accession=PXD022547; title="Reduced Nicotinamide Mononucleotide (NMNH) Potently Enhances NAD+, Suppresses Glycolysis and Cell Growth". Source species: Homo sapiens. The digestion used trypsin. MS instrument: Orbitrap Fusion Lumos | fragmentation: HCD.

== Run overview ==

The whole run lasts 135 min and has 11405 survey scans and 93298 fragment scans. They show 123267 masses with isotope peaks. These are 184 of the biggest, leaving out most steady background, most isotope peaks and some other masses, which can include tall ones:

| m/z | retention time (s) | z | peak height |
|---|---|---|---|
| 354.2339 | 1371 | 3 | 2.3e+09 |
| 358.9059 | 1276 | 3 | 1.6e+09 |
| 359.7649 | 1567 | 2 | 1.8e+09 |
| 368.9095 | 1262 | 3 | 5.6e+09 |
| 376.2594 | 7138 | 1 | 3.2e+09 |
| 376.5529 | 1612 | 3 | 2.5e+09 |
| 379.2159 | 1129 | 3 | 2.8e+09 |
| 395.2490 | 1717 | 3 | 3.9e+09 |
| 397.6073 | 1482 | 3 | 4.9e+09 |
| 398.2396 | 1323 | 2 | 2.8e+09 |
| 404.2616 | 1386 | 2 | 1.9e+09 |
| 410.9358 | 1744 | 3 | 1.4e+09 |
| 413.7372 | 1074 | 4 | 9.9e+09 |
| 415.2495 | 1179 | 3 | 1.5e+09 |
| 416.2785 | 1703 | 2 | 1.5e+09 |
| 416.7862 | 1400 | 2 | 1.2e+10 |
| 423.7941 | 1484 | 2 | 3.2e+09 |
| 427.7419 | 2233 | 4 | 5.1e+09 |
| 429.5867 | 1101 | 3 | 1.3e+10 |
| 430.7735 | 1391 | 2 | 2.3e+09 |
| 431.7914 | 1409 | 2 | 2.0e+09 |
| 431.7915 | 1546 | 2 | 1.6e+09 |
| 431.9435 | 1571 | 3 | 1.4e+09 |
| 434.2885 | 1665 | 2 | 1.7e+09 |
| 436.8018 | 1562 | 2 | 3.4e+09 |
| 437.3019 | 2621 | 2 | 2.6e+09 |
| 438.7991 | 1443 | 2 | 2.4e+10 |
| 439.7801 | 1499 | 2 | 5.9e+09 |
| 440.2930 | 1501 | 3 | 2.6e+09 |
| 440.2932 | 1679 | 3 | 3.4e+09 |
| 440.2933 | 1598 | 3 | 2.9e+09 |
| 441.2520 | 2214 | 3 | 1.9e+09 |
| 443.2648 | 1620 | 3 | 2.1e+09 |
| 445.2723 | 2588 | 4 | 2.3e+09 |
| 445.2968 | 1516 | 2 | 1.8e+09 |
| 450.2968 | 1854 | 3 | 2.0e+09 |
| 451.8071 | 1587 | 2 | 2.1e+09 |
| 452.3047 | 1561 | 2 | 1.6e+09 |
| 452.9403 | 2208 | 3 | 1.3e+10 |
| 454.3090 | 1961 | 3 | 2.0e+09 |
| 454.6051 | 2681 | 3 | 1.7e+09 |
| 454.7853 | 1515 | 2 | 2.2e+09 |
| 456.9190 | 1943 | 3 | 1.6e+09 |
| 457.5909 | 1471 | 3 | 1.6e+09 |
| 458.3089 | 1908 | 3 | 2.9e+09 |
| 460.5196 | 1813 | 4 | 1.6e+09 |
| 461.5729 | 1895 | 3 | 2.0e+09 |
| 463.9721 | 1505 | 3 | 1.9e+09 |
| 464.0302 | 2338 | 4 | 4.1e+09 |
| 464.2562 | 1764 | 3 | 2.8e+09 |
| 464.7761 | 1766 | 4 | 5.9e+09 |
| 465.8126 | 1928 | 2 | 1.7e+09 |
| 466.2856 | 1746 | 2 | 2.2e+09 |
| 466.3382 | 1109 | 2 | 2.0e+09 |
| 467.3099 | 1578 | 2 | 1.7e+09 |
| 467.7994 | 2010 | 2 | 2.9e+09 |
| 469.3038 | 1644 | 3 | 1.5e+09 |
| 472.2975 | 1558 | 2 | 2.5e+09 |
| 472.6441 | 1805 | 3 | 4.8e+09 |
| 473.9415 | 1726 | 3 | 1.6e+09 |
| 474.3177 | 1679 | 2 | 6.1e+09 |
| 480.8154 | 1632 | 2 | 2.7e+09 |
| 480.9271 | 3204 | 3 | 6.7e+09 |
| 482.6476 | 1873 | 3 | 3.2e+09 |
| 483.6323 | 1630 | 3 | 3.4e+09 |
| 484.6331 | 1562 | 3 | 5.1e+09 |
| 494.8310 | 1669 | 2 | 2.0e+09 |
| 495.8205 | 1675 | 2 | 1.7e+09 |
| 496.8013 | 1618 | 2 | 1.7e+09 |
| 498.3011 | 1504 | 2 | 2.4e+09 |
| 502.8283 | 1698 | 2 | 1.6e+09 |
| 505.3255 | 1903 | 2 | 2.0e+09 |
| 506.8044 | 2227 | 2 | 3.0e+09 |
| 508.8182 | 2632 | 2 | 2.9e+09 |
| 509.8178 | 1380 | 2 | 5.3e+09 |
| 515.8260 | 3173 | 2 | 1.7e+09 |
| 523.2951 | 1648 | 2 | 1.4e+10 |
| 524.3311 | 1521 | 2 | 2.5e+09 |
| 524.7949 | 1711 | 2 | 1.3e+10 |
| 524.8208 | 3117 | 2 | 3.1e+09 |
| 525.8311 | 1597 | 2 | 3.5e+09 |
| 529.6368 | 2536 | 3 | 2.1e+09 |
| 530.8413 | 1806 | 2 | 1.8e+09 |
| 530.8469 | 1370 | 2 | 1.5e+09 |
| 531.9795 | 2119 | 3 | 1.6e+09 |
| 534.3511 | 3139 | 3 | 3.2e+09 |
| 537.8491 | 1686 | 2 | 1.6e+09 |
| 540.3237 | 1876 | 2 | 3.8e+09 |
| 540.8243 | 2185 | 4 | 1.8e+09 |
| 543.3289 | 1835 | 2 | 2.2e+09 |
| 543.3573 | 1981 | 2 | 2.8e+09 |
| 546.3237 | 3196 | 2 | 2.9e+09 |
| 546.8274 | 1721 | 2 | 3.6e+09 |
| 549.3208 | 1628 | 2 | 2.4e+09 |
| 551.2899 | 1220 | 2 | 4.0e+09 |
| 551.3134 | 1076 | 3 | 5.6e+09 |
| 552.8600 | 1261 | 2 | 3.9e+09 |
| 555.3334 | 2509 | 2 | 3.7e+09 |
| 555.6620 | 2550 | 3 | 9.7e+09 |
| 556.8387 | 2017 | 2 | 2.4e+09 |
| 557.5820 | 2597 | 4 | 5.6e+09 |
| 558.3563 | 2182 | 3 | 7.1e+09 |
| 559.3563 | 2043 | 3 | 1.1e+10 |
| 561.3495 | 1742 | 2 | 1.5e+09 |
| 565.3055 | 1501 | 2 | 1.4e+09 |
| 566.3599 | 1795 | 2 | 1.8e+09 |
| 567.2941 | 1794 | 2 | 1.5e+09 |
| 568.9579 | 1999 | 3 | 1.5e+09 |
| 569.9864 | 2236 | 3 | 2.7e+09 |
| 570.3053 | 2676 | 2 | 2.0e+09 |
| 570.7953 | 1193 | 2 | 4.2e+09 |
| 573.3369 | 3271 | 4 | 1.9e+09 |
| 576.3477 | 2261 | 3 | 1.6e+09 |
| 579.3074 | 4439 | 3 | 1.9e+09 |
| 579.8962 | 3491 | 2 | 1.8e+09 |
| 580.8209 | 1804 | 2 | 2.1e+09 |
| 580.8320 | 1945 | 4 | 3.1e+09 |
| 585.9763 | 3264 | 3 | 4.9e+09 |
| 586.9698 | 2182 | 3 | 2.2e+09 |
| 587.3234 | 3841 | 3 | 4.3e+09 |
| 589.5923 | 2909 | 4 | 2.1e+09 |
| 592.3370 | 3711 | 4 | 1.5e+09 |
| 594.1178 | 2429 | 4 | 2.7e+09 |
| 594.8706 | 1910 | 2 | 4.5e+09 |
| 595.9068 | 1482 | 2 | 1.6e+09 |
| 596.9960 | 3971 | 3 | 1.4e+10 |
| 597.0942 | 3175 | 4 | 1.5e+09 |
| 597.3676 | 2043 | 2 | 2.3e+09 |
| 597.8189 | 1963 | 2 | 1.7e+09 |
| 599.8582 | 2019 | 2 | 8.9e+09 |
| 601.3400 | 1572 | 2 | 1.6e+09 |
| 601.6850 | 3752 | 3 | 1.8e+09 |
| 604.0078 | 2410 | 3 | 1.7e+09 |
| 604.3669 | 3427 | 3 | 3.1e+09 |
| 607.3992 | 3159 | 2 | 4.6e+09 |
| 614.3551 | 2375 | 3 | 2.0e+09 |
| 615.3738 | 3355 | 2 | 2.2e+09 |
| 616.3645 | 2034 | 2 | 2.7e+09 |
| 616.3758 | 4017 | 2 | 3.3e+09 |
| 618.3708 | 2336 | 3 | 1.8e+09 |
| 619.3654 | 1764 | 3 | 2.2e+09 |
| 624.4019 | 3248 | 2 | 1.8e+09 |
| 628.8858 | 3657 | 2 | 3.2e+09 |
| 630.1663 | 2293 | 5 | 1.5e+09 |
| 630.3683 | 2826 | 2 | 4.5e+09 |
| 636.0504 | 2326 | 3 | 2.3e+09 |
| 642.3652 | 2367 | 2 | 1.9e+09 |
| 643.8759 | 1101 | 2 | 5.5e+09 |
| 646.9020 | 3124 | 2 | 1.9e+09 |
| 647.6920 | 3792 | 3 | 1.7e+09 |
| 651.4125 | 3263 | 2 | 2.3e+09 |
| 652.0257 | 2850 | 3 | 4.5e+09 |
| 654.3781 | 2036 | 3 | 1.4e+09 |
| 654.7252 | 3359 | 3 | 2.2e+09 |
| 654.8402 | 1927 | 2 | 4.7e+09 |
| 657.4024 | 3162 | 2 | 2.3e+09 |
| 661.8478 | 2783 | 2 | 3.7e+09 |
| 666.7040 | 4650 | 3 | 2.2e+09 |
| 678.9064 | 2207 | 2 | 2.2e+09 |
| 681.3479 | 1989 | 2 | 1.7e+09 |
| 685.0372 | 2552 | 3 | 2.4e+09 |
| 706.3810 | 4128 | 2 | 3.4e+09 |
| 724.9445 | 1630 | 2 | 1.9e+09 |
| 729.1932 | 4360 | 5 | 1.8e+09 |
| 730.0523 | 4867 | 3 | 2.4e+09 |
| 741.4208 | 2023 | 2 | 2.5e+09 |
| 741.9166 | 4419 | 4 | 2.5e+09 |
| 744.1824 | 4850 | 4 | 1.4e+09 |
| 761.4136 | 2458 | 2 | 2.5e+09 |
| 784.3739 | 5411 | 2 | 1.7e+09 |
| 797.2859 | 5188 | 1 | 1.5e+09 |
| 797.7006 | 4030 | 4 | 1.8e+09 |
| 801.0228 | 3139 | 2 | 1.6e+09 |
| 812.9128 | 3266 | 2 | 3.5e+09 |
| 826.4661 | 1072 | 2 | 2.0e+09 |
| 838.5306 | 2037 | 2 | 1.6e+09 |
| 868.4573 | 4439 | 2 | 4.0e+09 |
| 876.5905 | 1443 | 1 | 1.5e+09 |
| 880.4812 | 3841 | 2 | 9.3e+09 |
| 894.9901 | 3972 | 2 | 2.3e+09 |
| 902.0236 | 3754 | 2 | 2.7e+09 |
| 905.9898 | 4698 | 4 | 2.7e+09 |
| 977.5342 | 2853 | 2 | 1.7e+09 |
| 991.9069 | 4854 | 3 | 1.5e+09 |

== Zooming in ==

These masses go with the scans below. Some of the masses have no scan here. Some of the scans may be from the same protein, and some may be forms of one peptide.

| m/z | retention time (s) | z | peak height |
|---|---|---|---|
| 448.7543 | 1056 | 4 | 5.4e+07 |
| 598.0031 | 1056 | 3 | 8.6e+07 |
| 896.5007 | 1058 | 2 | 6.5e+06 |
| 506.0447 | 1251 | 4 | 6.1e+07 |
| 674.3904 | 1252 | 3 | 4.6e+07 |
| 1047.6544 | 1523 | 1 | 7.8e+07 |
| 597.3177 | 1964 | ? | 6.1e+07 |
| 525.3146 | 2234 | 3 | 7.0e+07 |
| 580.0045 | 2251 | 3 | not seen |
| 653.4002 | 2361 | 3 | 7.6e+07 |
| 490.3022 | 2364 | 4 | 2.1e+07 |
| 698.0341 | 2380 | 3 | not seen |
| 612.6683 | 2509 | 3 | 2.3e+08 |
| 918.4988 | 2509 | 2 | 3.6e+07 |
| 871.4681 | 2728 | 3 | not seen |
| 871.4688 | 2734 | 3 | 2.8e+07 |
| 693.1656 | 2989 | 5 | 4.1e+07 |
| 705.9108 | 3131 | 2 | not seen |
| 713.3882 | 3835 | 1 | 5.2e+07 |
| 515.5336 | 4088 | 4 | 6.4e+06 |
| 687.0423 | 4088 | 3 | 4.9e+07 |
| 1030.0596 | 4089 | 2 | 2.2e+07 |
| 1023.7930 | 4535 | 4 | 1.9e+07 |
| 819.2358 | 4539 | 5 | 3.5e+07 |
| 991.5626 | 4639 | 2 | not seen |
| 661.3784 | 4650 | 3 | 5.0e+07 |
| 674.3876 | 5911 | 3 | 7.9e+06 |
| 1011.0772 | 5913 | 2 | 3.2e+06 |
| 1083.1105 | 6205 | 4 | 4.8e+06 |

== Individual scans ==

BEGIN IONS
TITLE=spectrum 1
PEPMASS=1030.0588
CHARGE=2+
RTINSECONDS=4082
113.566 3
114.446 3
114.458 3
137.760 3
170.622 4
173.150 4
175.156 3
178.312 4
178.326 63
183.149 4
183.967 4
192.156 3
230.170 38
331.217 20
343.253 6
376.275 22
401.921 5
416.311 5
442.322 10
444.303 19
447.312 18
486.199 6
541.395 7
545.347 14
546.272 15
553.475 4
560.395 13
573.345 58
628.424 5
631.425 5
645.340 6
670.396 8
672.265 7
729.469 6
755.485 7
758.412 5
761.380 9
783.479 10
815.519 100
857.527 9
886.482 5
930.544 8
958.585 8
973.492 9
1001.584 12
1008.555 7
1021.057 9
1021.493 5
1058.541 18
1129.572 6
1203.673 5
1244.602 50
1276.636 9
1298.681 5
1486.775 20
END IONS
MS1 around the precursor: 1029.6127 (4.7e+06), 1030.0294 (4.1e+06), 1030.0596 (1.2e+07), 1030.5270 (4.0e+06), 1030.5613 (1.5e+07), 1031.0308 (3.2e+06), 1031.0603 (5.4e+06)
Potential peptides:
1) (+229.16)-TLEPIC(+57.02)DADPSALAK(+229.16) (prob. 99%)
Assigned peaks: 376.275 y1, 447.312 y2, 560.395 y3, 815.519 y6, 930.544 y7, 1001.584 y8, 1276.636 y10, 1486.775 y12, 331.217 b1, 444.303 b2, 573.345 b3, 670.396 b4, 783.479 b5, 1058.541 b7, 1129.572 b8, 1244.602 b9, 416.311 a2, 545.347 a3, 755.485 a5, 1021.057 prec-H2O^2, 486.199 internal PIC(+57.02)D, 672.265 internal PIC(+57.02)DAD, 230.170 cleaved tag

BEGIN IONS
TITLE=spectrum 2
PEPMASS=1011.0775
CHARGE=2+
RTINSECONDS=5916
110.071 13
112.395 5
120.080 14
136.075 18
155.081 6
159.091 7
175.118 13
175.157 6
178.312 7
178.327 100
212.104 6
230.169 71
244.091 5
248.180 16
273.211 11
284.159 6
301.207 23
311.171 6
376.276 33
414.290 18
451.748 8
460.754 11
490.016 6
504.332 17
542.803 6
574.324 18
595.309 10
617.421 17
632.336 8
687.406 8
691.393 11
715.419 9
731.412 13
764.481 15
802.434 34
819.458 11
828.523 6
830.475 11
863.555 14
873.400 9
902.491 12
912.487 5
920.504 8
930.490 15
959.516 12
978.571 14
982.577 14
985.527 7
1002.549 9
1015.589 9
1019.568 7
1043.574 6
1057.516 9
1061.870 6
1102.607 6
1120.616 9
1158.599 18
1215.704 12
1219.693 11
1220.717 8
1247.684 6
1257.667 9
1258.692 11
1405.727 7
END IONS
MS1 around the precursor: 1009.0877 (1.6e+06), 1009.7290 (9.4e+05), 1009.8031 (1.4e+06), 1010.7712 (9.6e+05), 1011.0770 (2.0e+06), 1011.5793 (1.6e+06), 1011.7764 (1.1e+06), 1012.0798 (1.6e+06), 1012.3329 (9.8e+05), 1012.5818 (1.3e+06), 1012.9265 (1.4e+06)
Potential peptides:
1) (+229.16)-ALC(+57.02)IDQLDVFLQK(+229.16) (prob. 99%)
Assigned peaks: 376.276 y1, 504.332 y2, 617.421 y3, 764.481 y4, 863.555 y5, 978.571 y6, 301.207 b1, 414.290 b2, 574.324 b3, 687.406 b4, 802.434 b5, 930.490 b6, 1043.574 b7, 1158.599 b8, 1257.667 b9, 715.419 y10-H2O^2, 912.487 b6-H2O, 273.211 a1, 902.491 a6, 120.080 imm F, 230.169 cleaved tag

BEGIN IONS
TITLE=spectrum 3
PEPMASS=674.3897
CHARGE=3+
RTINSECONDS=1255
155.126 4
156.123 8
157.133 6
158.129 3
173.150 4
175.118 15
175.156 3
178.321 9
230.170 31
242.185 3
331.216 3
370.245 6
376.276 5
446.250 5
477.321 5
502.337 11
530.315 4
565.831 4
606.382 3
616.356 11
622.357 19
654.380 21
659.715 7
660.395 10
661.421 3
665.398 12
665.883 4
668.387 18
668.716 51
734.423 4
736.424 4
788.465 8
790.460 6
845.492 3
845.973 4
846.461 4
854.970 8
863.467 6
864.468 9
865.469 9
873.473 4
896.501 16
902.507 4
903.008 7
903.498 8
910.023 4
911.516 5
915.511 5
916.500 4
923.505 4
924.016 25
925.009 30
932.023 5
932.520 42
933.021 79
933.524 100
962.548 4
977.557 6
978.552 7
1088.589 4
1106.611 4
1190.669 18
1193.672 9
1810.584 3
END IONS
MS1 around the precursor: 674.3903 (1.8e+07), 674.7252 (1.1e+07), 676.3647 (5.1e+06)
Potential peptides:
1) (+229.16)-SEQQK(+229.16)ATEK(+229.16)ER (prob. 99%)
Assigned peaks: 175.118 y1, 661.421 y3, 331.216 y3^2, 790.460 y4, 962.548 y6, 660.395 y7^2, 788.465 y9^2, 446.250 b2, 530.315 b5^2, 565.831 b6^2, 616.356 b7^2, 924.016 b10^2, 915.511 b10-NH3^2, 668.387 prec-H2O^3, 668.716 prec-NH3^3, 230.170 cleaved tag

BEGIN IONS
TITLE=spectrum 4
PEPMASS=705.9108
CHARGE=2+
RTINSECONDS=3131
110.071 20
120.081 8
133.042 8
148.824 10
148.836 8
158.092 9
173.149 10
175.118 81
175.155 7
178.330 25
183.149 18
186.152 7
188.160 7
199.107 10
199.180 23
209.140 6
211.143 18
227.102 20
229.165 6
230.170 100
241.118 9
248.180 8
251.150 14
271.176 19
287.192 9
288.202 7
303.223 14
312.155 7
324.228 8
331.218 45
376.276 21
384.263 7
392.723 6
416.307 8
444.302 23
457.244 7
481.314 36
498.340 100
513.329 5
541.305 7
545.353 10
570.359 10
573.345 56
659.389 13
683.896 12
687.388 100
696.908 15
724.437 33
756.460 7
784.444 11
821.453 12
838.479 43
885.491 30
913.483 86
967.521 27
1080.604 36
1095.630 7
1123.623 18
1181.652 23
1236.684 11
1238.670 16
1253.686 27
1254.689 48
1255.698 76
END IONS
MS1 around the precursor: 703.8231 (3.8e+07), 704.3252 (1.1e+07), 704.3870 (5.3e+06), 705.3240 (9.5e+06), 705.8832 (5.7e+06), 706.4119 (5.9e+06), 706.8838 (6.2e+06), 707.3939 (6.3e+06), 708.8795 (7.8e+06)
Potential peptides:
1) (+229.16)-TLENPEPLLR (prob. 99%)
Assigned peaks: 175.118 y1, 288.202 y2, 498.340 y4, 724.437 y6, 838.479 y7, 967.521 y8, 1080.604 y9, 331.218 b1, 444.302 b2, 573.345 b3, 687.388 b4, 784.444 b5, 913.483 b6, 1123.623 b8, 158.092 y1-NH3, 271.176 y2-NH3, 384.263 y3-NH3, 481.314 y4-NH3, 821.453 y7-NH3, 303.223 a1, 416.307 a2, 545.353 a3, 659.389 a4, 885.491 a6, 1095.630 a8, 696.908 prec-H2O^2, 183.149 internal PL-CO, 199.107 internal PE-CO, 211.143 internal PL, 227.102 internal PE, 324.228 internal PLL, 230.170 cleaved tag

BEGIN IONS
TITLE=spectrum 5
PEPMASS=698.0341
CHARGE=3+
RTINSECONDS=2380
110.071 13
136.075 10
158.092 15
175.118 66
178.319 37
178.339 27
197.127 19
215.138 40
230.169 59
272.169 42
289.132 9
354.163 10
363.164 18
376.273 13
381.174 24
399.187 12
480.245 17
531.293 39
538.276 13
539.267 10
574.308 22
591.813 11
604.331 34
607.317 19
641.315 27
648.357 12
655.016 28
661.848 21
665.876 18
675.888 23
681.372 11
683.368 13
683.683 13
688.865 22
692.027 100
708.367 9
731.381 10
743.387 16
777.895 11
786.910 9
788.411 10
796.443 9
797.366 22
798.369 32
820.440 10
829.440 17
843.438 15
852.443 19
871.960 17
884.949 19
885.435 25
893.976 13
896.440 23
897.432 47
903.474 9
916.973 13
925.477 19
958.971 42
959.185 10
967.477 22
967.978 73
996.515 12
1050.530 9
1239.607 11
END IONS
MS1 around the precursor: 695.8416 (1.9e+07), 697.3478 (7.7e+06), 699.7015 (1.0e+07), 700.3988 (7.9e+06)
Potential peptides:
1) ELEELRDK(+229.16)NESLTMR (prob. 99%)
Assigned peaks: 175.118 y1, 607.317 y5, 604.331 y8^2, 661.848 y9^2, 796.443 y11^2, 574.308 y12^3, 925.477 y13^2, 655.016 y14^3, 885.435 b7, 743.387 b10^2, 786.910 b11^2, 843.438 b12^2, 893.976 b13^2, 158.092 y1-NH3, 289.132 y2-NH3, 731.381 y10-NH3^2, 852.443 y12-NH3^2, 916.973 y13-NH3^2, 354.163 b3-H2O, 777.895 b11-H2O^2, 884.949 b13-H2O^2, 215.138 a2, 692.027 prec-H2O^3, 230.169 cleaved tag

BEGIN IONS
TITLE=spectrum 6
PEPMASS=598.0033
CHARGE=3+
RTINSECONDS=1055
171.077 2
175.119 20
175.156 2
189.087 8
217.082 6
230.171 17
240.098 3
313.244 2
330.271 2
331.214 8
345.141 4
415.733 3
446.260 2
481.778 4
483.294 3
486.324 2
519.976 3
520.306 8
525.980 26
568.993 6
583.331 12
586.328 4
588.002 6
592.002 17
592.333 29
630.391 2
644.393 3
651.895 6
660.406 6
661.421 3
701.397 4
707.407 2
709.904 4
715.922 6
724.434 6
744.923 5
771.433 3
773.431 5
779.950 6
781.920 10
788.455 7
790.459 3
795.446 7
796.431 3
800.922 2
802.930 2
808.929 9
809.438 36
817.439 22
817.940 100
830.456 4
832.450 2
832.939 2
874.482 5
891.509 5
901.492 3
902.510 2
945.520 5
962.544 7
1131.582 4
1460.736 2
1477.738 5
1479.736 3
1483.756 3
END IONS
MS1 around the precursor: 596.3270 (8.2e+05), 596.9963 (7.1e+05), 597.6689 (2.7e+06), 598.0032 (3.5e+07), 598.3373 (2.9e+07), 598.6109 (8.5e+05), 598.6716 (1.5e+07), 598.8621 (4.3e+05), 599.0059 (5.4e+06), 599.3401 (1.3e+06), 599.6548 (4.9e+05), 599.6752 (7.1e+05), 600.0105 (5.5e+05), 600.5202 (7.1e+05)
Compared with scan 3, this peptide measures about 229.16 Da lighter. Recurring here: scan 3's y1, y3, y3^2, y4, y6, y7^2 and y9^2. Shifted by that mass, divided by the ion's charge: that scan's b5^2 to 415.733, b10^2 to 809.438.
Potential peptides:
1) SEQQK(+229.16)ATEK(+229.16)ER (prob. 99%)
Assigned peaks: 175.119 y1, 661.421 y3, 331.214 y3^2, 790.459 y4, 891.509 y5, 446.260 y5^2, 962.544 y6, 481.778 y6^2, 660.406 y7^2, 724.434 y8^2, 483.294 y8^3, 788.455 y9^2, 525.980 y9^3, 568.993 y10^3, 217.082 b2, 345.141 b3, 830.456 b5, 415.733 b5^2, 901.492 b6, 1131.582 b8, 744.923 b9^2, 809.438 b10^2, 644.393 y3-NH3, 773.431 y4-NH3, 874.482 y5-NH3, 945.520 y6-NH3, 651.895 y7-NH3^2, 715.922 y8-NH3^2, 779.950 y9-NH3^2, 800.922 b10-NH3^2, 189.087 a2, 592.002 prec-H2O^3, 592.333 prec-NH3^3, 486.324 internal QK(+229.16), 230.171 cleaved tag

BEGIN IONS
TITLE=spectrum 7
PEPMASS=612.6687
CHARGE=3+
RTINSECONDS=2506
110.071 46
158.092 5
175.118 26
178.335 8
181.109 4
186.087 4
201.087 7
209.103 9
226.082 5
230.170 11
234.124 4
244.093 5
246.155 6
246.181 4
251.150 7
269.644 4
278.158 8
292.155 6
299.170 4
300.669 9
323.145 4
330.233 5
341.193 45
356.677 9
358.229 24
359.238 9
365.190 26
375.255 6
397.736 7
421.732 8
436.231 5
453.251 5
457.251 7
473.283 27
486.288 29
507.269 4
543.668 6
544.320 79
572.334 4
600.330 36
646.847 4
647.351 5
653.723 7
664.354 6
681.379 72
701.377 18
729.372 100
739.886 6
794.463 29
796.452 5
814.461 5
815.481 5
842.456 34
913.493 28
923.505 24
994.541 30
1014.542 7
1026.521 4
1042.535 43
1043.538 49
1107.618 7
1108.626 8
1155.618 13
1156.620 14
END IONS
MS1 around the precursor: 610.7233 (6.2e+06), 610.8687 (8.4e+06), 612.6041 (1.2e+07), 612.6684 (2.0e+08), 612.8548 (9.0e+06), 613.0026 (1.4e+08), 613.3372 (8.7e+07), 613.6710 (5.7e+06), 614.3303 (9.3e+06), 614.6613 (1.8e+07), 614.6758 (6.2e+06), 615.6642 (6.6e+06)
Potential peptides:
1) (+229.16)-QQNELAELHANLAR (prob. 99%)
Assigned peaks: 175.118 y1, 246.155 y2, 359.238 y3, 473.283 y4, 544.320 y5, 681.379 y6, 341.193 y6^2, 794.463 y7, 397.736 y7^2, 923.505 y8, 994.541 y9, 1107.618 y10, 739.886 y13^2, 358.229 b1, 486.288 b2, 600.330 b3, 729.372 b4, 842.456 b5, 913.493 b6, 1042.535 b7, 1155.618 b8, 646.847 b9^2, 158.092 y1-NH3, 664.354 y6-NH3, 453.251 y8-H2O^2, 330.233 a1, 572.334 a3, 701.377 a4, 814.461 a5, 1014.542 a7, 181.109 internal HA-CO, 186.087 internal AN, 201.087 internal AE, 209.103 internal HA, 226.082 internal NE-H2O, 244.093 internal NE, 251.150 internal LH, 299.170 internal ANL, 323.145 internal HAN, 436.231 internal LHAN, 110.071 imm H, 230.170 cleaved tag, 647.351 b9^2 iso1, 1043.538 b7 iso1, 1108.626 y10 iso1, 1156.620 b8 iso1

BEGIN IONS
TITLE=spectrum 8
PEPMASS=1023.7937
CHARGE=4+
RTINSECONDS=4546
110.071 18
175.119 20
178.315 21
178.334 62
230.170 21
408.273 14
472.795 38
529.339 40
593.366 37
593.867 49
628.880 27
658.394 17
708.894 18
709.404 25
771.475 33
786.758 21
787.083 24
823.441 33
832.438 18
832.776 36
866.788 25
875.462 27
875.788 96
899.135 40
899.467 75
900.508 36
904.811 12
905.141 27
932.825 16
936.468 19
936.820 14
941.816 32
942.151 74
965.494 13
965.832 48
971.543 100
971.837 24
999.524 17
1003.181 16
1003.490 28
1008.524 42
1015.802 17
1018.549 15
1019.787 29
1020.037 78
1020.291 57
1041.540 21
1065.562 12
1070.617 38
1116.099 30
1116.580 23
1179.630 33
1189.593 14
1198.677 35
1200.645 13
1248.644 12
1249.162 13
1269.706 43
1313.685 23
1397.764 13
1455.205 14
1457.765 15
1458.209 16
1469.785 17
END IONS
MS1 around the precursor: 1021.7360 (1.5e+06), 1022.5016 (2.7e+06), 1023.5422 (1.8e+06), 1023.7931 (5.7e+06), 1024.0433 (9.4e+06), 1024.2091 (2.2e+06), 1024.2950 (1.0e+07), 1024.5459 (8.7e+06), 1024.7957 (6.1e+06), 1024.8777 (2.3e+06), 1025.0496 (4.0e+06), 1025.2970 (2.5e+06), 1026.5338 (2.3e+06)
Potential peptides:
1) (+229.16)-K(+229.16)VEELQAC(+57.02)VETARQEQHEAQAQVAELELQLR (prob. 99%)
Assigned peaks: 175.119 y1, 529.339 y4, 658.394 y5, 771.475 y6, 900.508 y7, 971.543 y8, 1070.617 y9, 1198.677 y10, 1269.706 y11, 1397.764 y12, 408.273 b3^2, 472.795 b4^2, 593.366 b6^2, 628.880 b7^2, 708.894 b8^2, 1179.630 b16^2, 786.758 b16^3, 832.438 b17^3, 875.462 b18^3, 899.135 b19^3, 941.816 b20^3, 965.494 b21^3, 110.071 imm H, 230.170 cleaved tag, 593.867 b6^2 iso1, 832.776 b17^3 iso1, 899.467 b19^3 iso1, 942.151 b20^3 iso1

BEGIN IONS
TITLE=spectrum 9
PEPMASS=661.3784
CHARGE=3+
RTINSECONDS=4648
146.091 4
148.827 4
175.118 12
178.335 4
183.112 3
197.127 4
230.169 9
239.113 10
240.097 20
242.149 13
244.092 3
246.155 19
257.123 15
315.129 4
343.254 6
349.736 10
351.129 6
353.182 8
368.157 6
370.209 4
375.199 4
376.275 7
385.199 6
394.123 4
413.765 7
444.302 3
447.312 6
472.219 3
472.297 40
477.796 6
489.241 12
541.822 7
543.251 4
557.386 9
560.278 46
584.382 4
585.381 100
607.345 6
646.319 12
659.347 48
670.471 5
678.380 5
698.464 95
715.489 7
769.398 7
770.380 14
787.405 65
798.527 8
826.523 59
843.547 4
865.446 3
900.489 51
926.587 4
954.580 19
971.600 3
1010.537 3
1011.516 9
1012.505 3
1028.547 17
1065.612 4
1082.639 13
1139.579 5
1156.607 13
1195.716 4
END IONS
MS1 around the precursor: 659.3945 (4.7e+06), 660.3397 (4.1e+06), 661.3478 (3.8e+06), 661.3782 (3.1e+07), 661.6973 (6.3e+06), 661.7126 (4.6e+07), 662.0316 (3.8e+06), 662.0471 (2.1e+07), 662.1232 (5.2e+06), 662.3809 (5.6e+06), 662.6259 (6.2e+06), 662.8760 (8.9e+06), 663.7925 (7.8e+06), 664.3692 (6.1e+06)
Potential peptides:
1) (+229.16)-LEILQQQLQVANEAR (prob. 99%)
Assigned peaks: 175.118 y1, 246.155 y2, 375.199 y3, 489.241 y4, 560.278 y5, 659.347 y6, 787.405 y7, 900.489 y8, 1028.547 y9, 1156.607 y10, 343.254 b1, 472.297 b2, 585.381 b3, 698.464 b4, 826.523 b5, 954.580 b6, 1082.639 b7, 1195.716 b8, 472.219 y4-NH3, 543.251 y5-NH3, 769.398 y7-H2O, 770.380 y7-NH3, 385.199 y7-H2O^2, 1010.537 y9-H2O, 1011.516 y9-NH3, 1139.579 y10-NH3, 1065.612 b7-NH3, 444.302 a2, 557.386 a3, 670.471 a4, 798.527 a5, 926.587 a6, 242.149 internal LQ, 244.092 internal NE, 257.123 internal QQ, 315.129 internal ANE, 370.209 internal LQQ, 230.169 cleaved tag

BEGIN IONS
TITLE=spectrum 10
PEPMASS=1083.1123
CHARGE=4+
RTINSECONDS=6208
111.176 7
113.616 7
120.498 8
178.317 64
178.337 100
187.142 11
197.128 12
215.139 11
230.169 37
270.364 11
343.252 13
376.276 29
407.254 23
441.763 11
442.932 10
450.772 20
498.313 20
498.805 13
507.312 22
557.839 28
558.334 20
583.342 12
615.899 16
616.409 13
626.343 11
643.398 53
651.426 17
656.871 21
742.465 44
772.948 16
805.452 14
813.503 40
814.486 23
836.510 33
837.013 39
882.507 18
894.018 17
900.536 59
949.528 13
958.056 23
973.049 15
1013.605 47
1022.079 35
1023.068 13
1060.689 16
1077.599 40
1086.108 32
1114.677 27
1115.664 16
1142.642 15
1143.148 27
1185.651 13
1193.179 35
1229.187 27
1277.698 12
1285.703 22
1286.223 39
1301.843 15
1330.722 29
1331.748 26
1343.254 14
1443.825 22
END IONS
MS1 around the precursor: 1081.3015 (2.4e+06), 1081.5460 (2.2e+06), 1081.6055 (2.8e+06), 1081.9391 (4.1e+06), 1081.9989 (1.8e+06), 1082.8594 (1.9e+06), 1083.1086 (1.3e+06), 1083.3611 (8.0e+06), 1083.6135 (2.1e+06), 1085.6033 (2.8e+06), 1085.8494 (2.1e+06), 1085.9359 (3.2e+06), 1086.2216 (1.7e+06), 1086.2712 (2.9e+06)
Potential peptides:
1) (+229.16)-LTAQVASLTSELTTLNATIQQQDQELAGLK(+229.16)QQAK(+229.16) with an M+1 precursor (prob. 99%)
Assigned peaks: 376.276 y1, 1060.689 y5, 615.899 y7^2, 1301.843 y8, 651.426 y8^2, 836.510 y11^2, 894.018 y12^2, 958.056 y13^2, 1022.079 y14^2, 1086.108 y15^2, 1142.642 y16^2, 1193.179 y17^2, 1285.703 y19^2, 343.252 b1, 643.398 b4, 742.465 b5, 813.503 b6, 900.536 b7, 1013.605 b8, 1114.677 b9, 1330.722 b11, 1443.825 b12, 558.334 y3-NH3, 949.528 y13-NH3^2, 1077.599 y15-NH3^2, 197.128 internal LT-H2O, 215.139 internal LT, 230.169 cleaved tag, 837.013 y11^2 iso1, 1143.148 y16^2 iso1

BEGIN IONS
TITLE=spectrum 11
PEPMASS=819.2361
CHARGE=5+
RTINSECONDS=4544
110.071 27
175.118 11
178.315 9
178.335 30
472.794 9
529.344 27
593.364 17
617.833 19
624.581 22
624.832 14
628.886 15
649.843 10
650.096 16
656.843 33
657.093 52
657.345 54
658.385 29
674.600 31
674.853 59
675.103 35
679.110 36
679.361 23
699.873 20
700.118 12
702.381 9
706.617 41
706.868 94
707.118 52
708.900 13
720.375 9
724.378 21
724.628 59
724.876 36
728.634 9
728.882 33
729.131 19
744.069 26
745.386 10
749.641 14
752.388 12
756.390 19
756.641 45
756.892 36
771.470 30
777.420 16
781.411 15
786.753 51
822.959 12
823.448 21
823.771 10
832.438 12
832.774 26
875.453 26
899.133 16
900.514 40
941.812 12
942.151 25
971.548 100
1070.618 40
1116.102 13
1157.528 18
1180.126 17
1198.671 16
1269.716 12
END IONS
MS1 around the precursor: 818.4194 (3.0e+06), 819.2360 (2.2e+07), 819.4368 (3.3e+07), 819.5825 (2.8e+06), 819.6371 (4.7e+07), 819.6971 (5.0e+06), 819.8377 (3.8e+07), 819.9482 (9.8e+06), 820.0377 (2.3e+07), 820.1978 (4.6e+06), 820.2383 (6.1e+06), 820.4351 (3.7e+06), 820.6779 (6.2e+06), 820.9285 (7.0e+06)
Same neutral mass as scan 8, at another charge and at about the same time. Recurring here: that scan's y4, y5, y6, y7, y8, y9, y10 and y11.
Potential peptides:
1) (+229.16)-K(+229.16)VEELQAC(+57.02)VETARQEQHEAQAQVAELELQLR (prob. 99%)
Assigned peaks: 175.118 y1, 529.344 y4, 658.385 y5, 771.470 y6, 900.514 y7, 971.548 y8, 1070.618 y9, 1198.671 y10, 1269.716 y11, 472.794 b4^2, 593.364 b6^2, 628.886 b7^2, 708.900 b8^2, 822.959 b10^2, 744.069 b15^3, 786.753 b16^3, 832.438 b17^3, 875.453 b18^3, 899.133 b19^3, 941.812 b20^3, 110.071 imm H, 832.774 b17^3 iso1, 942.151 b20^3 iso1

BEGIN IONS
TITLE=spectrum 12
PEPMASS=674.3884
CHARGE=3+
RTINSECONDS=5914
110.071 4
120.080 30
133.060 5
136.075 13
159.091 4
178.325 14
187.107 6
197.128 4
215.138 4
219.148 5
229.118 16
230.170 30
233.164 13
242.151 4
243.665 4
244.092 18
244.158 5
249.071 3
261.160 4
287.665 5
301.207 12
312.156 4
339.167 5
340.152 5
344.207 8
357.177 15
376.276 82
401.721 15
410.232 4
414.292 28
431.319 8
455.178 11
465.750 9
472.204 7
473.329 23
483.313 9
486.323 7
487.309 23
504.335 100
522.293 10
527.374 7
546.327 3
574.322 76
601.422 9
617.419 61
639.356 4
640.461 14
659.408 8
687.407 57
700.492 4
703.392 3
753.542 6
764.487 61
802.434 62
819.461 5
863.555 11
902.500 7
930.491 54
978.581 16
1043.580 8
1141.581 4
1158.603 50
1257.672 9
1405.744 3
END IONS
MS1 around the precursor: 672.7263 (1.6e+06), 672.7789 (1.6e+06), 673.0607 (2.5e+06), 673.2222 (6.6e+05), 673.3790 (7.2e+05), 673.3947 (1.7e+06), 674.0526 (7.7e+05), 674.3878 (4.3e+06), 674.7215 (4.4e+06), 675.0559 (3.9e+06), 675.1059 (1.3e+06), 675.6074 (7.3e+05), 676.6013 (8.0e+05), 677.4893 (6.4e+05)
The same neutral mass as scan 2, in a different charge state and at about the same time. The peaks in common include that scan's b8, b9, y1, y2, y3, y4, y5 and y6.
Potential peptides:
1) (+229.16)-ALC(+57.02)IDQLDVFLQK(+229.16) (prob. 99%)
Assigned peaks: 376.276 y1, 504.335 y2, 617.419 y3, 764.487 y4, 863.555 y5, 978.581 y6, 301.207 b1, 414.292 b2, 574.322 b3, 687.407 b4, 802.434 b5, 930.491 b6, 1043.580 b7, 1158.603 b8, 1257.672 b9, 486.323 y2-H2O, 487.309 y2-NH3, 244.158 y2-NH3^2, 1141.581 b8-NH3, 659.408 a4, 902.500 a6, 229.118 internal ID, 233.164 internal FL-CO, 242.151 internal QL, 244.092 internal DQ, 261.160 internal FL, 357.177 internal IDQ, 472.204 internal DQLD, 120.080 imm F, 230.170 cleaved tag

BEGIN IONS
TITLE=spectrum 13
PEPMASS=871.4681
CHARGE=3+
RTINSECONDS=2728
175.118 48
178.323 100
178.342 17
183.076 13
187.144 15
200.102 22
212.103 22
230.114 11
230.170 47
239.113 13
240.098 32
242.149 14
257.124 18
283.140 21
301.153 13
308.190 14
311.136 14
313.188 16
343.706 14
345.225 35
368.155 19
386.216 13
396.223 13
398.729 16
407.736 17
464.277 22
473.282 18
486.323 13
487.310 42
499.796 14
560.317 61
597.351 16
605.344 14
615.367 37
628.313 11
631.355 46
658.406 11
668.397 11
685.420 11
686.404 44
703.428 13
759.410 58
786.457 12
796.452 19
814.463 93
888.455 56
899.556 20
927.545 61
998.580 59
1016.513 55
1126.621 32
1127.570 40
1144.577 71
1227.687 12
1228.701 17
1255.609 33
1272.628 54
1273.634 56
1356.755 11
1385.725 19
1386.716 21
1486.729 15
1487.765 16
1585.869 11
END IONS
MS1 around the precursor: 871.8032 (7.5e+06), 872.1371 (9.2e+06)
Potential peptides:
1) EK(+229.16)QAQLAQTLQQQEQASQGLR (prob. 95%)
Assigned peaks: 175.118 y1, 345.225 y3, 473.282 y4, 560.317 y5, 631.355 y6, 759.410 y7, 888.455 y8, 1016.513 y9, 1144.577 y10, 1272.628 y11, 1385.725 y12, 487.310 b2, 615.367 b3, 308.190 b3^2, 686.404 b4, 343.706 b4^2, 814.463 b5, 407.736 b5^2, 927.545 b6, 464.277 b6^2, 998.580 b7, 499.796 b7^2, 1227.687 b9, 1255.609 y11-NH3, 628.313 y11-NH3^2, 597.351 b3-H2O, 668.397 b4-H2O, 796.452 b5-H2O, 398.729 b5-H2O^2, 605.344 b9-H2O^2, 658.406 a4, 899.556 a6, 200.102 internal QA, 212.103 internal QT-H2O, 230.114 internal QT, 242.149 internal QL, 257.124 internal QQ, 283.140 internal AQT-H2O, 301.153 internal AQT, 313.188 internal AQL, 486.323 internal K(+229.16)Q, 685.420 internal K(+229.16)QAQ, 230.170 cleaved tag, 1273.634 y11 iso1, 1386.716 y12 iso1

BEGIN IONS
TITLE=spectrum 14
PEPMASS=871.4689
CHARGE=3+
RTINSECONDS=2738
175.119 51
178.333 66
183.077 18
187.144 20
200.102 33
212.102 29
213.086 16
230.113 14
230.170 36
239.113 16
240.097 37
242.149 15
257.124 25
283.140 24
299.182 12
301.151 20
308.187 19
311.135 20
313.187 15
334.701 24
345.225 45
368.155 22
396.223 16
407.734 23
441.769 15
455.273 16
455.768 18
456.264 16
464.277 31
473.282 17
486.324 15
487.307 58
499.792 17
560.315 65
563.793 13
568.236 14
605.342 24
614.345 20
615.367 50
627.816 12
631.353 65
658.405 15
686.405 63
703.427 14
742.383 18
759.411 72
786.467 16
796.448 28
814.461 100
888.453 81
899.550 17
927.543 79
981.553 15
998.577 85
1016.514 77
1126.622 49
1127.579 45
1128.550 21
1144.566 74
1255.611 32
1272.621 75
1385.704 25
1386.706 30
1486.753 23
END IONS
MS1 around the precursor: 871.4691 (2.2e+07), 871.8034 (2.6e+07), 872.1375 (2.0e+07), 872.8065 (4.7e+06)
The same precursor as scan 13 and at about the same time. The peaks in common include scan 13's y5, y6, y7, y8, y9, y10, y11 and y12.
Potential peptides:
1) EK(+229.16)QAQLAQTLQQQEQASQGLR (prob. 80%)
2) K(+229.16)EQAQLAQTLQQQEQASQGLR (prob. 20%)
Assigned peaks, taking the likeliest candidate: 175.119 y1, 345.225 y3, 473.282 y4, 560.315 y5, 631.353 y6, 759.411 y7, 888.453 y8, 1016.514 y9, 1144.566 y10, 1272.621 y11, 1385.704 y12, 1486.753 y13, 487.307 b2, 615.367 b3, 308.187 b3^2, 686.405 b4, 814.461 b5, 407.734 b5^2, 927.543 b6, 464.277 b6^2, 998.577 b7, 499.792 b7^2, 614.345 b9^2, 742.383 y7-NH3, 1255.611 y11-NH3, 627.816 y11-H2O^2, 299.182 b3-H2O^2, 334.701 b4-H2O^2, 796.448 b5-H2O, 455.273 b6-H2O^2, 455.768 b6-NH3^2, 981.553 b7-NH3, 605.342 b9-H2O^2, 658.405 a4, 786.467 a5, 899.550 a6, 200.102 internal QA, 212.102 internal QT-H2O, 230.113 internal QT, 242.149 internal QL, 257.124 internal QQ, 283.140 internal AQT-H2O, 301.151 internal AQT, 313.187 internal AQL, 486.324 internal K(+229.16)Q, 230.170 cleaved tag, 1386.706 y12 iso1

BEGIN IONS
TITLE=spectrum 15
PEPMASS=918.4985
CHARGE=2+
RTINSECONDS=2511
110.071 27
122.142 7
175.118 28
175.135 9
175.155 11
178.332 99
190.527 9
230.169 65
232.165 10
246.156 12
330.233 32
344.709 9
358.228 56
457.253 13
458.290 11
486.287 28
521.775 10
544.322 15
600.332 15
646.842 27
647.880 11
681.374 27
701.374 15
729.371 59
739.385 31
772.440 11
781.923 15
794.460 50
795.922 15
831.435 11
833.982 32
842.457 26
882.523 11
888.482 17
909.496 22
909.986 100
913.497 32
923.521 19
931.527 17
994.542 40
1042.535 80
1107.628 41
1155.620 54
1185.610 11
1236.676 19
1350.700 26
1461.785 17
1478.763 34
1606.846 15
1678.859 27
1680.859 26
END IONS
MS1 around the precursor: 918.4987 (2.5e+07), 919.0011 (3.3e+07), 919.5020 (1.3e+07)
The same neutral mass as scan 7, in a different charge state and at about the same time. Shared peaks include that scan's b9^2, y1, y2, y5, y6, y7, y9 and y10.
Potential peptides:
1) (+229.16)-QQNELAELHANLAR (prob. 99%)
Assigned peaks: 175.118 y1, 246.156 y2, 544.322 y5, 681.374 y6, 794.460 y7, 994.542 y9, 1107.628 y10, 1236.676 y11, 1350.700 y12, 1478.763 y13, 358.228 b1, 486.287 b2, 600.332 b3, 729.371 b4, 842.457 b5, 913.497 b6, 1042.535 b7, 1155.620 b8, 646.842 b9^2, 739.385 b11^2, 795.922 b12^2, 831.435 b13^2, 330.233 a1, 458.290 a2, 701.374 a4, 909.496 prec-H2O^2, 909.986 prec-NH3^2, 110.071 imm H, 230.169 cleaved tag

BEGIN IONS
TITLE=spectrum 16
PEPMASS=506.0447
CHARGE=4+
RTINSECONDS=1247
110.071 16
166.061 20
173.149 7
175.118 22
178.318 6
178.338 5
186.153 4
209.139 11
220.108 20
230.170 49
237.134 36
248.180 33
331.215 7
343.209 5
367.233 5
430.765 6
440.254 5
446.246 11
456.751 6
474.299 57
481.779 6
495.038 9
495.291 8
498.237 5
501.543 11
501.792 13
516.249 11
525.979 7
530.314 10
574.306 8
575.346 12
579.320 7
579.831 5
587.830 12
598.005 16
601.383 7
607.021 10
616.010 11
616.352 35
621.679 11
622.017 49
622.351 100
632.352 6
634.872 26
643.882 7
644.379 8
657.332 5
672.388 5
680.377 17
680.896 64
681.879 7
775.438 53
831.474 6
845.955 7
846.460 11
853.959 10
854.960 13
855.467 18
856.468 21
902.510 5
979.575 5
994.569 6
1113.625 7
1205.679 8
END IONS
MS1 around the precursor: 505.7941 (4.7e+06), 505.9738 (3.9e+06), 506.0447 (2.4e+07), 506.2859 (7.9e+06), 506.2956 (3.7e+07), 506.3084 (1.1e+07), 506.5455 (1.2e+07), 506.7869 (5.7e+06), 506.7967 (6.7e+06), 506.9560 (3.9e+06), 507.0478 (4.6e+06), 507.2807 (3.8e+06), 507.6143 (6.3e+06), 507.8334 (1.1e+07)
Same neutral mass as scan 3, in a different charge state and at about the same time. The peaks in common include that scan's b2, b5^2, b7^2, y1 and y3^2.
Potential peptides:
1) (+229.16)-SEQQK(+229.16)ATEK(+229.16)ER (prob. 90%)
Assigned peaks: 175.118 y1, 331.215 y3^2, 481.779 y6^2, 525.979 y9^3, 446.246 b2, 574.306 b3, 530.314 b5^2, 616.352 b7^2, 1113.625 b6-NH3, 501.543 prec-H2O^4, 501.792 prec-NH3^4, 230.170 cleaved tag

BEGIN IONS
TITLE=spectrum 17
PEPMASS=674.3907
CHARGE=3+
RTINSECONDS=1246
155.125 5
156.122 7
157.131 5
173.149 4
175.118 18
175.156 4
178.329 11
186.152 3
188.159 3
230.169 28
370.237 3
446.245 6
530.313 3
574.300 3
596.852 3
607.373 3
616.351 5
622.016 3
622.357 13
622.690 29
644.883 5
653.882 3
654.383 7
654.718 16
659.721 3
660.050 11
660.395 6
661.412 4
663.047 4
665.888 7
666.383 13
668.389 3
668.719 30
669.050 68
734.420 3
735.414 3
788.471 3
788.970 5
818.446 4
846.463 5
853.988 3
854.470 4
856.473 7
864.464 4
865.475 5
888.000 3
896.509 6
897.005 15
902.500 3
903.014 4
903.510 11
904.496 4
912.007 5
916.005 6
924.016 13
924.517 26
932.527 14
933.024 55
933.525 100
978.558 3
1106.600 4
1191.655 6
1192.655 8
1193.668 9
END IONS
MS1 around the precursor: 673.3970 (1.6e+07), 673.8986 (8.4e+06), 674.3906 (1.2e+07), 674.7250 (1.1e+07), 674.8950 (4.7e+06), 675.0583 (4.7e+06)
The same neutral mass as scan 16, at another charge and at about the same time. Shared peaks include that scan's b2, b3, b5^2, b7^2 and y1.
Potential peptides:
1) (+229.16)-SEQQK(+229.16)ATEK(+229.16)ER (prob. 90%)
Assigned peaks: 175.118 y1, 661.412 y3, 660.395 y7^2, 788.471 y9^2, 446.245 b2, 574.300 b3, 530.313 b5^2, 616.351 b7^2, 924.016 b10^2, 668.389 prec-H2O^3, 668.719 prec-NH3^3, 230.169 cleaved tag, 669.050 prec-NH3^3 iso1, 788.970 y9^2 iso1, 924.517 b10^2 iso1

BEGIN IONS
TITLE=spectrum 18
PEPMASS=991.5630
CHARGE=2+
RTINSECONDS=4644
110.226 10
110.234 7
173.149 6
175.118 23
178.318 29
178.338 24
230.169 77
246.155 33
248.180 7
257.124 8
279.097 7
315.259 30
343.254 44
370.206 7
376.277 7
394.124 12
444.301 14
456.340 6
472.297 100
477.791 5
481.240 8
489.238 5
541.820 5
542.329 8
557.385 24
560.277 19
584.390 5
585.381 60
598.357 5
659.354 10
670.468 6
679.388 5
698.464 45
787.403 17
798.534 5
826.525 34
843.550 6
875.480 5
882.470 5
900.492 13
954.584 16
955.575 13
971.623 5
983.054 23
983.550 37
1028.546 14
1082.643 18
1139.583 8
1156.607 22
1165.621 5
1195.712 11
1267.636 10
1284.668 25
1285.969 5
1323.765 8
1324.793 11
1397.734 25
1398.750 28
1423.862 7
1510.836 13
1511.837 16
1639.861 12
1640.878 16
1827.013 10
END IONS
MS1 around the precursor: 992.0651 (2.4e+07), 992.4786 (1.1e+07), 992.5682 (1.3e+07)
Same neutral mass as scan 9, at another charge and at about the same time. Recurring here: that scan's y2, y4, y5, y6, y7, y8, y9 and y10.
Potential peptides:
1) (+229.16)-LEILQQQLQVANEAR (prob. 99%)
Assigned peaks: 175.118 y1, 246.155 y2, 489.238 y4, 560.277 y5, 659.354 y6, 787.403 y7, 900.492 y8, 1028.546 y9, 1156.607 y10, 1284.668 y11, 1397.734 y12, 1510.836 y13, 1639.861 y14, 343.254 b1, 472.297 b2, 585.381 b3, 698.464 b4, 826.525 b5, 954.584 b6, 1082.643 b7, 1195.712 b8, 1323.765 b9, 882.470 y8-H2O, 1139.583 y10-NH3, 1267.636 y11-NH3, 315.259 a1, 444.301 a2, 557.385 a3, 670.468 a4, 798.534 a5, 983.054 prec-NH3^2, 257.124 internal QQ, 370.206 internal LQQ, 230.169 cleaved tag, 983.550 prec-NH3^2 iso1, 1511.837 y13 iso1, 1640.878 y14 iso1

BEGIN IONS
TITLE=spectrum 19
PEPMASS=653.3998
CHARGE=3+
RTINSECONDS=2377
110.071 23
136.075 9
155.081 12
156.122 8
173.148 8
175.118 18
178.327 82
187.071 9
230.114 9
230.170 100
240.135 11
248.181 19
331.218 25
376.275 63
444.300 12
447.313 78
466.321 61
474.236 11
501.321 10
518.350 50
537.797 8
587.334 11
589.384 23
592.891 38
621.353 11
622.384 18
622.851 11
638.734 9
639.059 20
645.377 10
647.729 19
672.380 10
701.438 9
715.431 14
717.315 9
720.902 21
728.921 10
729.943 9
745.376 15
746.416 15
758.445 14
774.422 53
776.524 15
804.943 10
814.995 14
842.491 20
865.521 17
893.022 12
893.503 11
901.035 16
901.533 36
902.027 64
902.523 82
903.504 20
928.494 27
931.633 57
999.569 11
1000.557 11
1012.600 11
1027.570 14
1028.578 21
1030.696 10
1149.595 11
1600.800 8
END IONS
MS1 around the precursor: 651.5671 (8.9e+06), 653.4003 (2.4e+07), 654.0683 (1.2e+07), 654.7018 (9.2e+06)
Potential peptides:
1) (+229.16)-TIGSGEPGVPTK(+229.16)K(+229.16) (prob. 99%)
Assigned peaks: 376.275 y1, 931.633 y4, 466.321 y4^2, 1030.696 y5, 592.891 y7^2, 331.218 b1, 444.300 b2, 501.321 b3, 645.377 b5, 774.422 b6, 928.494 b8, 1027.570 b9, 999.569 a9, 647.729 prec-NH3^3, 230.170 cleaved tag

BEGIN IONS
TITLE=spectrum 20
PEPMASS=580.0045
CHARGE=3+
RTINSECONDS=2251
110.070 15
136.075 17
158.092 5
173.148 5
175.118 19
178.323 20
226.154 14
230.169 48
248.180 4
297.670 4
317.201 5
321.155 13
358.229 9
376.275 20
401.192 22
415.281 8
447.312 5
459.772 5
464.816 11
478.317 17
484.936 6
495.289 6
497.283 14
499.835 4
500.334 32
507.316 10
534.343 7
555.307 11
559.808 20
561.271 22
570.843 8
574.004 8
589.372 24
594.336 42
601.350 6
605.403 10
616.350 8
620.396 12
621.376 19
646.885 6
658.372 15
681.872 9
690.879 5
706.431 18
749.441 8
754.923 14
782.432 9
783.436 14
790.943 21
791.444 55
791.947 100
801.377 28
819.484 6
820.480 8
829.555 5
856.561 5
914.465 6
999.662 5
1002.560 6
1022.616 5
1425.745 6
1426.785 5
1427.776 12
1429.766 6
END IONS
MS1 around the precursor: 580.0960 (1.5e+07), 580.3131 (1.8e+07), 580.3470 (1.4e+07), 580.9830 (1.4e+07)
Potential peptides:
1) (+229.16)-SEDK(+229.16)AEIMK(+229.16) (prob. 99%)
Assigned peaks: 376.275 y1, 507.316 y2, 620.396 y3, 749.441 y4, 820.480 y5, 589.372 y6^2, 646.885 y7^2, 317.201 b1, 561.271 b3, 459.772 b4^2, 495.289 b5^2, 559.808 b6^2, 616.350 b7^2, 681.872 b8^2, 574.004 prec-H2O^3, 230.169 cleaved tag

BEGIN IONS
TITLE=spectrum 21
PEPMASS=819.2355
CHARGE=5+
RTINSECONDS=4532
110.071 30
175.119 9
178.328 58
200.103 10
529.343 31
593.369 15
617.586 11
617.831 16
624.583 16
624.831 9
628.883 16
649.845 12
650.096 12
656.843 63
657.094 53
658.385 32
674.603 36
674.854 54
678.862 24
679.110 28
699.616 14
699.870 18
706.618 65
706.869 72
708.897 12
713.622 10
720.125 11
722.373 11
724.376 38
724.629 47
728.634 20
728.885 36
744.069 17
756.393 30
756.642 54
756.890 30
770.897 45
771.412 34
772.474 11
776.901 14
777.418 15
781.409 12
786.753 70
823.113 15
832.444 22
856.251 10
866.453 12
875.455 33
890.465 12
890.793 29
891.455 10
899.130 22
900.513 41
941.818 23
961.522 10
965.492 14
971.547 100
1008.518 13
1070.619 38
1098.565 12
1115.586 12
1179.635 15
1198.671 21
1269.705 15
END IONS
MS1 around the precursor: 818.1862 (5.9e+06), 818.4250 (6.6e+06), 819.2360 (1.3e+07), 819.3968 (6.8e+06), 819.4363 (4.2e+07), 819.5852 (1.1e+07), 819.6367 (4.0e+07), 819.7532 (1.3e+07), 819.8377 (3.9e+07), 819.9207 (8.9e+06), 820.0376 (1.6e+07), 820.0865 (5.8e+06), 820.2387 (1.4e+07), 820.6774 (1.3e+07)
Same precursor as scan 11 and at about the same time. Recurring here: scan 11's y1, y4, y5, y7, y8, y9, y10 and y11.
Potential peptides:
1) (+229.16)-K(+229.16)VEELQAC(+57.02)VETARQEQHEAQAQVAELELQLR (prob. 99%)
Assigned peaks: 175.119 y1, 529.343 y4, 658.385 y5, 900.513 y7, 971.547 y8, 1070.619 y9, 1198.671 y10, 1269.705 y11, 593.369 b6^2, 628.883 b7^2, 708.897 b8^2, 1115.586 b15^2, 744.069 b15^3, 1179.635 b16^2, 786.753 b16^3, 832.444 b17^3, 875.455 b18^3, 899.130 b19^3, 941.818 b20^3, 965.492 b21^3, 110.071 imm H

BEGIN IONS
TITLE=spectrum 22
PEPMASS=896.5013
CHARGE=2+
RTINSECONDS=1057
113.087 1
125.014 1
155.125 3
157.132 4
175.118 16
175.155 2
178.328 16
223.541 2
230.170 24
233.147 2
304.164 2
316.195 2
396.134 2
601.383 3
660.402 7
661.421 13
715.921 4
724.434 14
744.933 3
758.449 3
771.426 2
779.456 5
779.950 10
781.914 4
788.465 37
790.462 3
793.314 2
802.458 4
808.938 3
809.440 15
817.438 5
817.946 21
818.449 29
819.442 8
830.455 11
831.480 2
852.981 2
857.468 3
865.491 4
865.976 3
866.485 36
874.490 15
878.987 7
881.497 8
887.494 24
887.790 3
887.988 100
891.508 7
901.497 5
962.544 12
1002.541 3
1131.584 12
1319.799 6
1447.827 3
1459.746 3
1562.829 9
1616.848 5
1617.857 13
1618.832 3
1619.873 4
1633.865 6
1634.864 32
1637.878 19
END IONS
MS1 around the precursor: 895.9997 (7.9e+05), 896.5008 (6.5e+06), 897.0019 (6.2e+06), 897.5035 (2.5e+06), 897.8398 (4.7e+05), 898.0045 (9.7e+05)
Same neutral mass as scan 6, in a different charge state and at about the same time. Recurring here: scan 6's y1, y3, y4, y5, y6, y7^2, y8^2 and y9^2.
Potential peptides:
1) SEQQK(+229.16)ATEK(+229.16)ER (prob. 99%)
Assigned peaks: 175.118 y1, 304.164 y2, 661.421 y3, 790.462 y4, 891.508 y5, 962.544 y6, 1319.799 y7, 660.402 y7^2, 724.434 y8^2, 788.465 y9^2, 852.981 y10^2, 830.455 b5, 901.497 b6, 1002.541 b7, 1131.584 b8, 744.933 b9^2, 809.440 b10^2, 874.490 y5-NH3, 715.921 y8-NH3^2, 779.456 y9-H2O^2, 779.950 y9-NH3^2, 802.458 a5, 887.494 prec-H2O^2, 887.988 prec-NH3^2, 230.170 cleaved tag

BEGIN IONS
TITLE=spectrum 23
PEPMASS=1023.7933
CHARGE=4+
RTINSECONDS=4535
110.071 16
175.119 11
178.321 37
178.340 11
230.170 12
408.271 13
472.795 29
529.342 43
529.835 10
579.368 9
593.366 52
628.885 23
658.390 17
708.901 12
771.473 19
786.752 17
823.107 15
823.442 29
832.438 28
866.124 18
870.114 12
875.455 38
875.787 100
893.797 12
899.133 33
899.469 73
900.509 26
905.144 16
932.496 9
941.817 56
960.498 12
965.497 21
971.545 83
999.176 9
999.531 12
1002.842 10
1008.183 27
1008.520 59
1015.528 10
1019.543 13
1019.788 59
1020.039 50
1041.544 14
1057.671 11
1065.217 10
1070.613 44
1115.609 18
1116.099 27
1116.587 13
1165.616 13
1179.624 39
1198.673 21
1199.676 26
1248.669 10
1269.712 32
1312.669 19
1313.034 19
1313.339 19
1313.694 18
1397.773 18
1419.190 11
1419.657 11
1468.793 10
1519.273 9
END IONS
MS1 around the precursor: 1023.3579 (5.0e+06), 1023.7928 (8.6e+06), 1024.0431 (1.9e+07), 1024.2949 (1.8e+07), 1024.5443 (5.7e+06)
Same neutral mass as scan 11, at another charge and at about the same time. Recurring here: that scan's y4, y5, y6, y7, y8, y9, y10 and y11.
Potential peptides:
1) (+229.16)-K(+229.16)VEELQAC(+57.02)VETARQEQHEAQAQVAELELQLR (prob. 99%)
Assigned peaks: 175.119 y1, 529.342 y4, 658.390 y5, 771.473 y6, 900.509 y7, 971.545 y8, 1070.613 y9, 1198.673 y10, 1269.712 y11, 1397.773 y12, 1468.793 y13, 408.271 b3^2, 472.795 b4^2, 1057.671 b5, 593.366 b6^2, 628.885 b7^2, 708.901 b8^2, 1115.609 b15^2, 1179.624 b16^2, 786.752 b16^3, 832.438 b17^3, 1312.669 b18^2, 875.455 b18^3, 899.133 b19^3, 941.817 b20^3, 965.497 b21^3, 1008.183 b22^3, 1019.543 prec-NH3^4, 110.071 imm H, 230.170 cleaved tag, 875.787 b18^3 iso1, 899.469 b19^3 iso1, 1008.520 b22^3 iso1, 1019.788 prec-NH3^4 iso1, 1020.039 prec-NH3^4 iso2, 1199.676 y10 iso1

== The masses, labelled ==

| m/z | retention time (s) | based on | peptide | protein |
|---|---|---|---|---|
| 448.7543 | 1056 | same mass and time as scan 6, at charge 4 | SEQQK(+229.16)ATEK(+229.16)ER | NUMA1 |
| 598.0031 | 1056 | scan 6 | SEQQK(+229.16)ATEK(+229.16)ER | NUMA1 |
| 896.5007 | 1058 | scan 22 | SEQQK(+229.16)ATEK(+229.16)ER | NUMA1 |
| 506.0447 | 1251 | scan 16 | (+229.16)-SEQQK(+229.16)ATEK(+229.16)ER | NUMA1 |
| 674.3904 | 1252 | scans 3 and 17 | (+229.16)-SEQQK(+229.16)ATEK(+229.16)ER | NUMA1 |
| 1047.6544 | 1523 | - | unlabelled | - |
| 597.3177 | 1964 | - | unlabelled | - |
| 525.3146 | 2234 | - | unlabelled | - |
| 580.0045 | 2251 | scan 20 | (+229.16)-SEDK(+229.16)AEIMK(+229.16) | RBM26 |
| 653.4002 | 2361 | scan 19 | (+229.16)-TIGSGEPGVPTK(+229.16)K(+229.16) | RBM26 |
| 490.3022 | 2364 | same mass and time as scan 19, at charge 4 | (+229.16)-TIGSGEPGVPTK(+229.16)K(+229.16) | RBM26 |
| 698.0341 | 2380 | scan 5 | ELEELRDK(+229.16)NESLTMR | NUMA1 |
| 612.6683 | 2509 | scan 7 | (+229.16)-QQNELAELHANLAR | NUMA1 |
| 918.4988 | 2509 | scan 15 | (+229.16)-QQNELAELHANLAR | NUMA1 |
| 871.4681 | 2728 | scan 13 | EK(+229.16)QAQLAQTLQQQEQASQGLR | NUMA1 |
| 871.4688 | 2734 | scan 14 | EK(+229.16)QAQLAQTLQQQEQASQGLR (uncertain) | NUMA1, if the peptide is right |
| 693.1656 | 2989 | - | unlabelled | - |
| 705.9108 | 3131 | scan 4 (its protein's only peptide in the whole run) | (+229.16)-TLENPEPLLR | TCAF1 (rests on one peptide) |
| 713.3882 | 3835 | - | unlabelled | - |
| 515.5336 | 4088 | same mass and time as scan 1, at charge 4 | (+229.16)-TLEPIC(+57.02)DADPSALAK(+229.16) | RBM26 |
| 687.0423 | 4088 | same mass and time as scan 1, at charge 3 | (+229.16)-TLEPIC(+57.02)DADPSALAK(+229.16) | RBM26 |
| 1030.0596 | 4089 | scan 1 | (+229.16)-TLEPIC(+57.02)DADPSALAK(+229.16) | RBM26 |
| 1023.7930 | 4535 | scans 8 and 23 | (+229.16)-K(+229.16)VEELQAC(+57.02)VETARQEQHEAQAQVAELELQLR | NUMA1 |
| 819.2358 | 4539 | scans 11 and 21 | (+229.16)-K(+229.16)VEELQAC(+57.02)VETARQEQHEAQAQVAELELQLR | NUMA1 |
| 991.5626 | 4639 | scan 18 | (+229.16)-LEILQQQLQVANEAR | NUMA1 |
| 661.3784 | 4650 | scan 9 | (+229.16)-LEILQQQLQVANEAR | NUMA1 |
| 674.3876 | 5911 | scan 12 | (+229.16)-ALC(+57.02)IDQLDVFLQK(+229.16) | RBM26 |
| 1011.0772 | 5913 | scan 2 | (+229.16)-ALC(+57.02)IDQLDVFLQK(+229.16) | RBM26 |
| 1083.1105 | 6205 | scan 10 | (+229.16)-LTAQVASLTSELTTLNATIQQQDQELAGLK(+229.16)QQAK(+229.16) with an M+1 precursor | NUMA1 |

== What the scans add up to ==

- Scans 1, 2, 12, 19 and 20: 4 peptides of RNA-binding protein 26 (RBM26, Q5T8P6). These scans cover residues 20-34, 51-63, 493-505 and 767-775 of its 1007 residues.
- Scans 3, 5, 6, 7, 8, 9, 10, 11, 13, 15, 16, 17, 18, 21, 22 and 23: 7 peptides of Nuclear mitotic apparatus protein 1 (NUMA1, Q14980). These scans cover residues 277-291, 496-550, 617-631, 651-692 and 870-883 of its 2115 residues. Scan 14 may belong here too.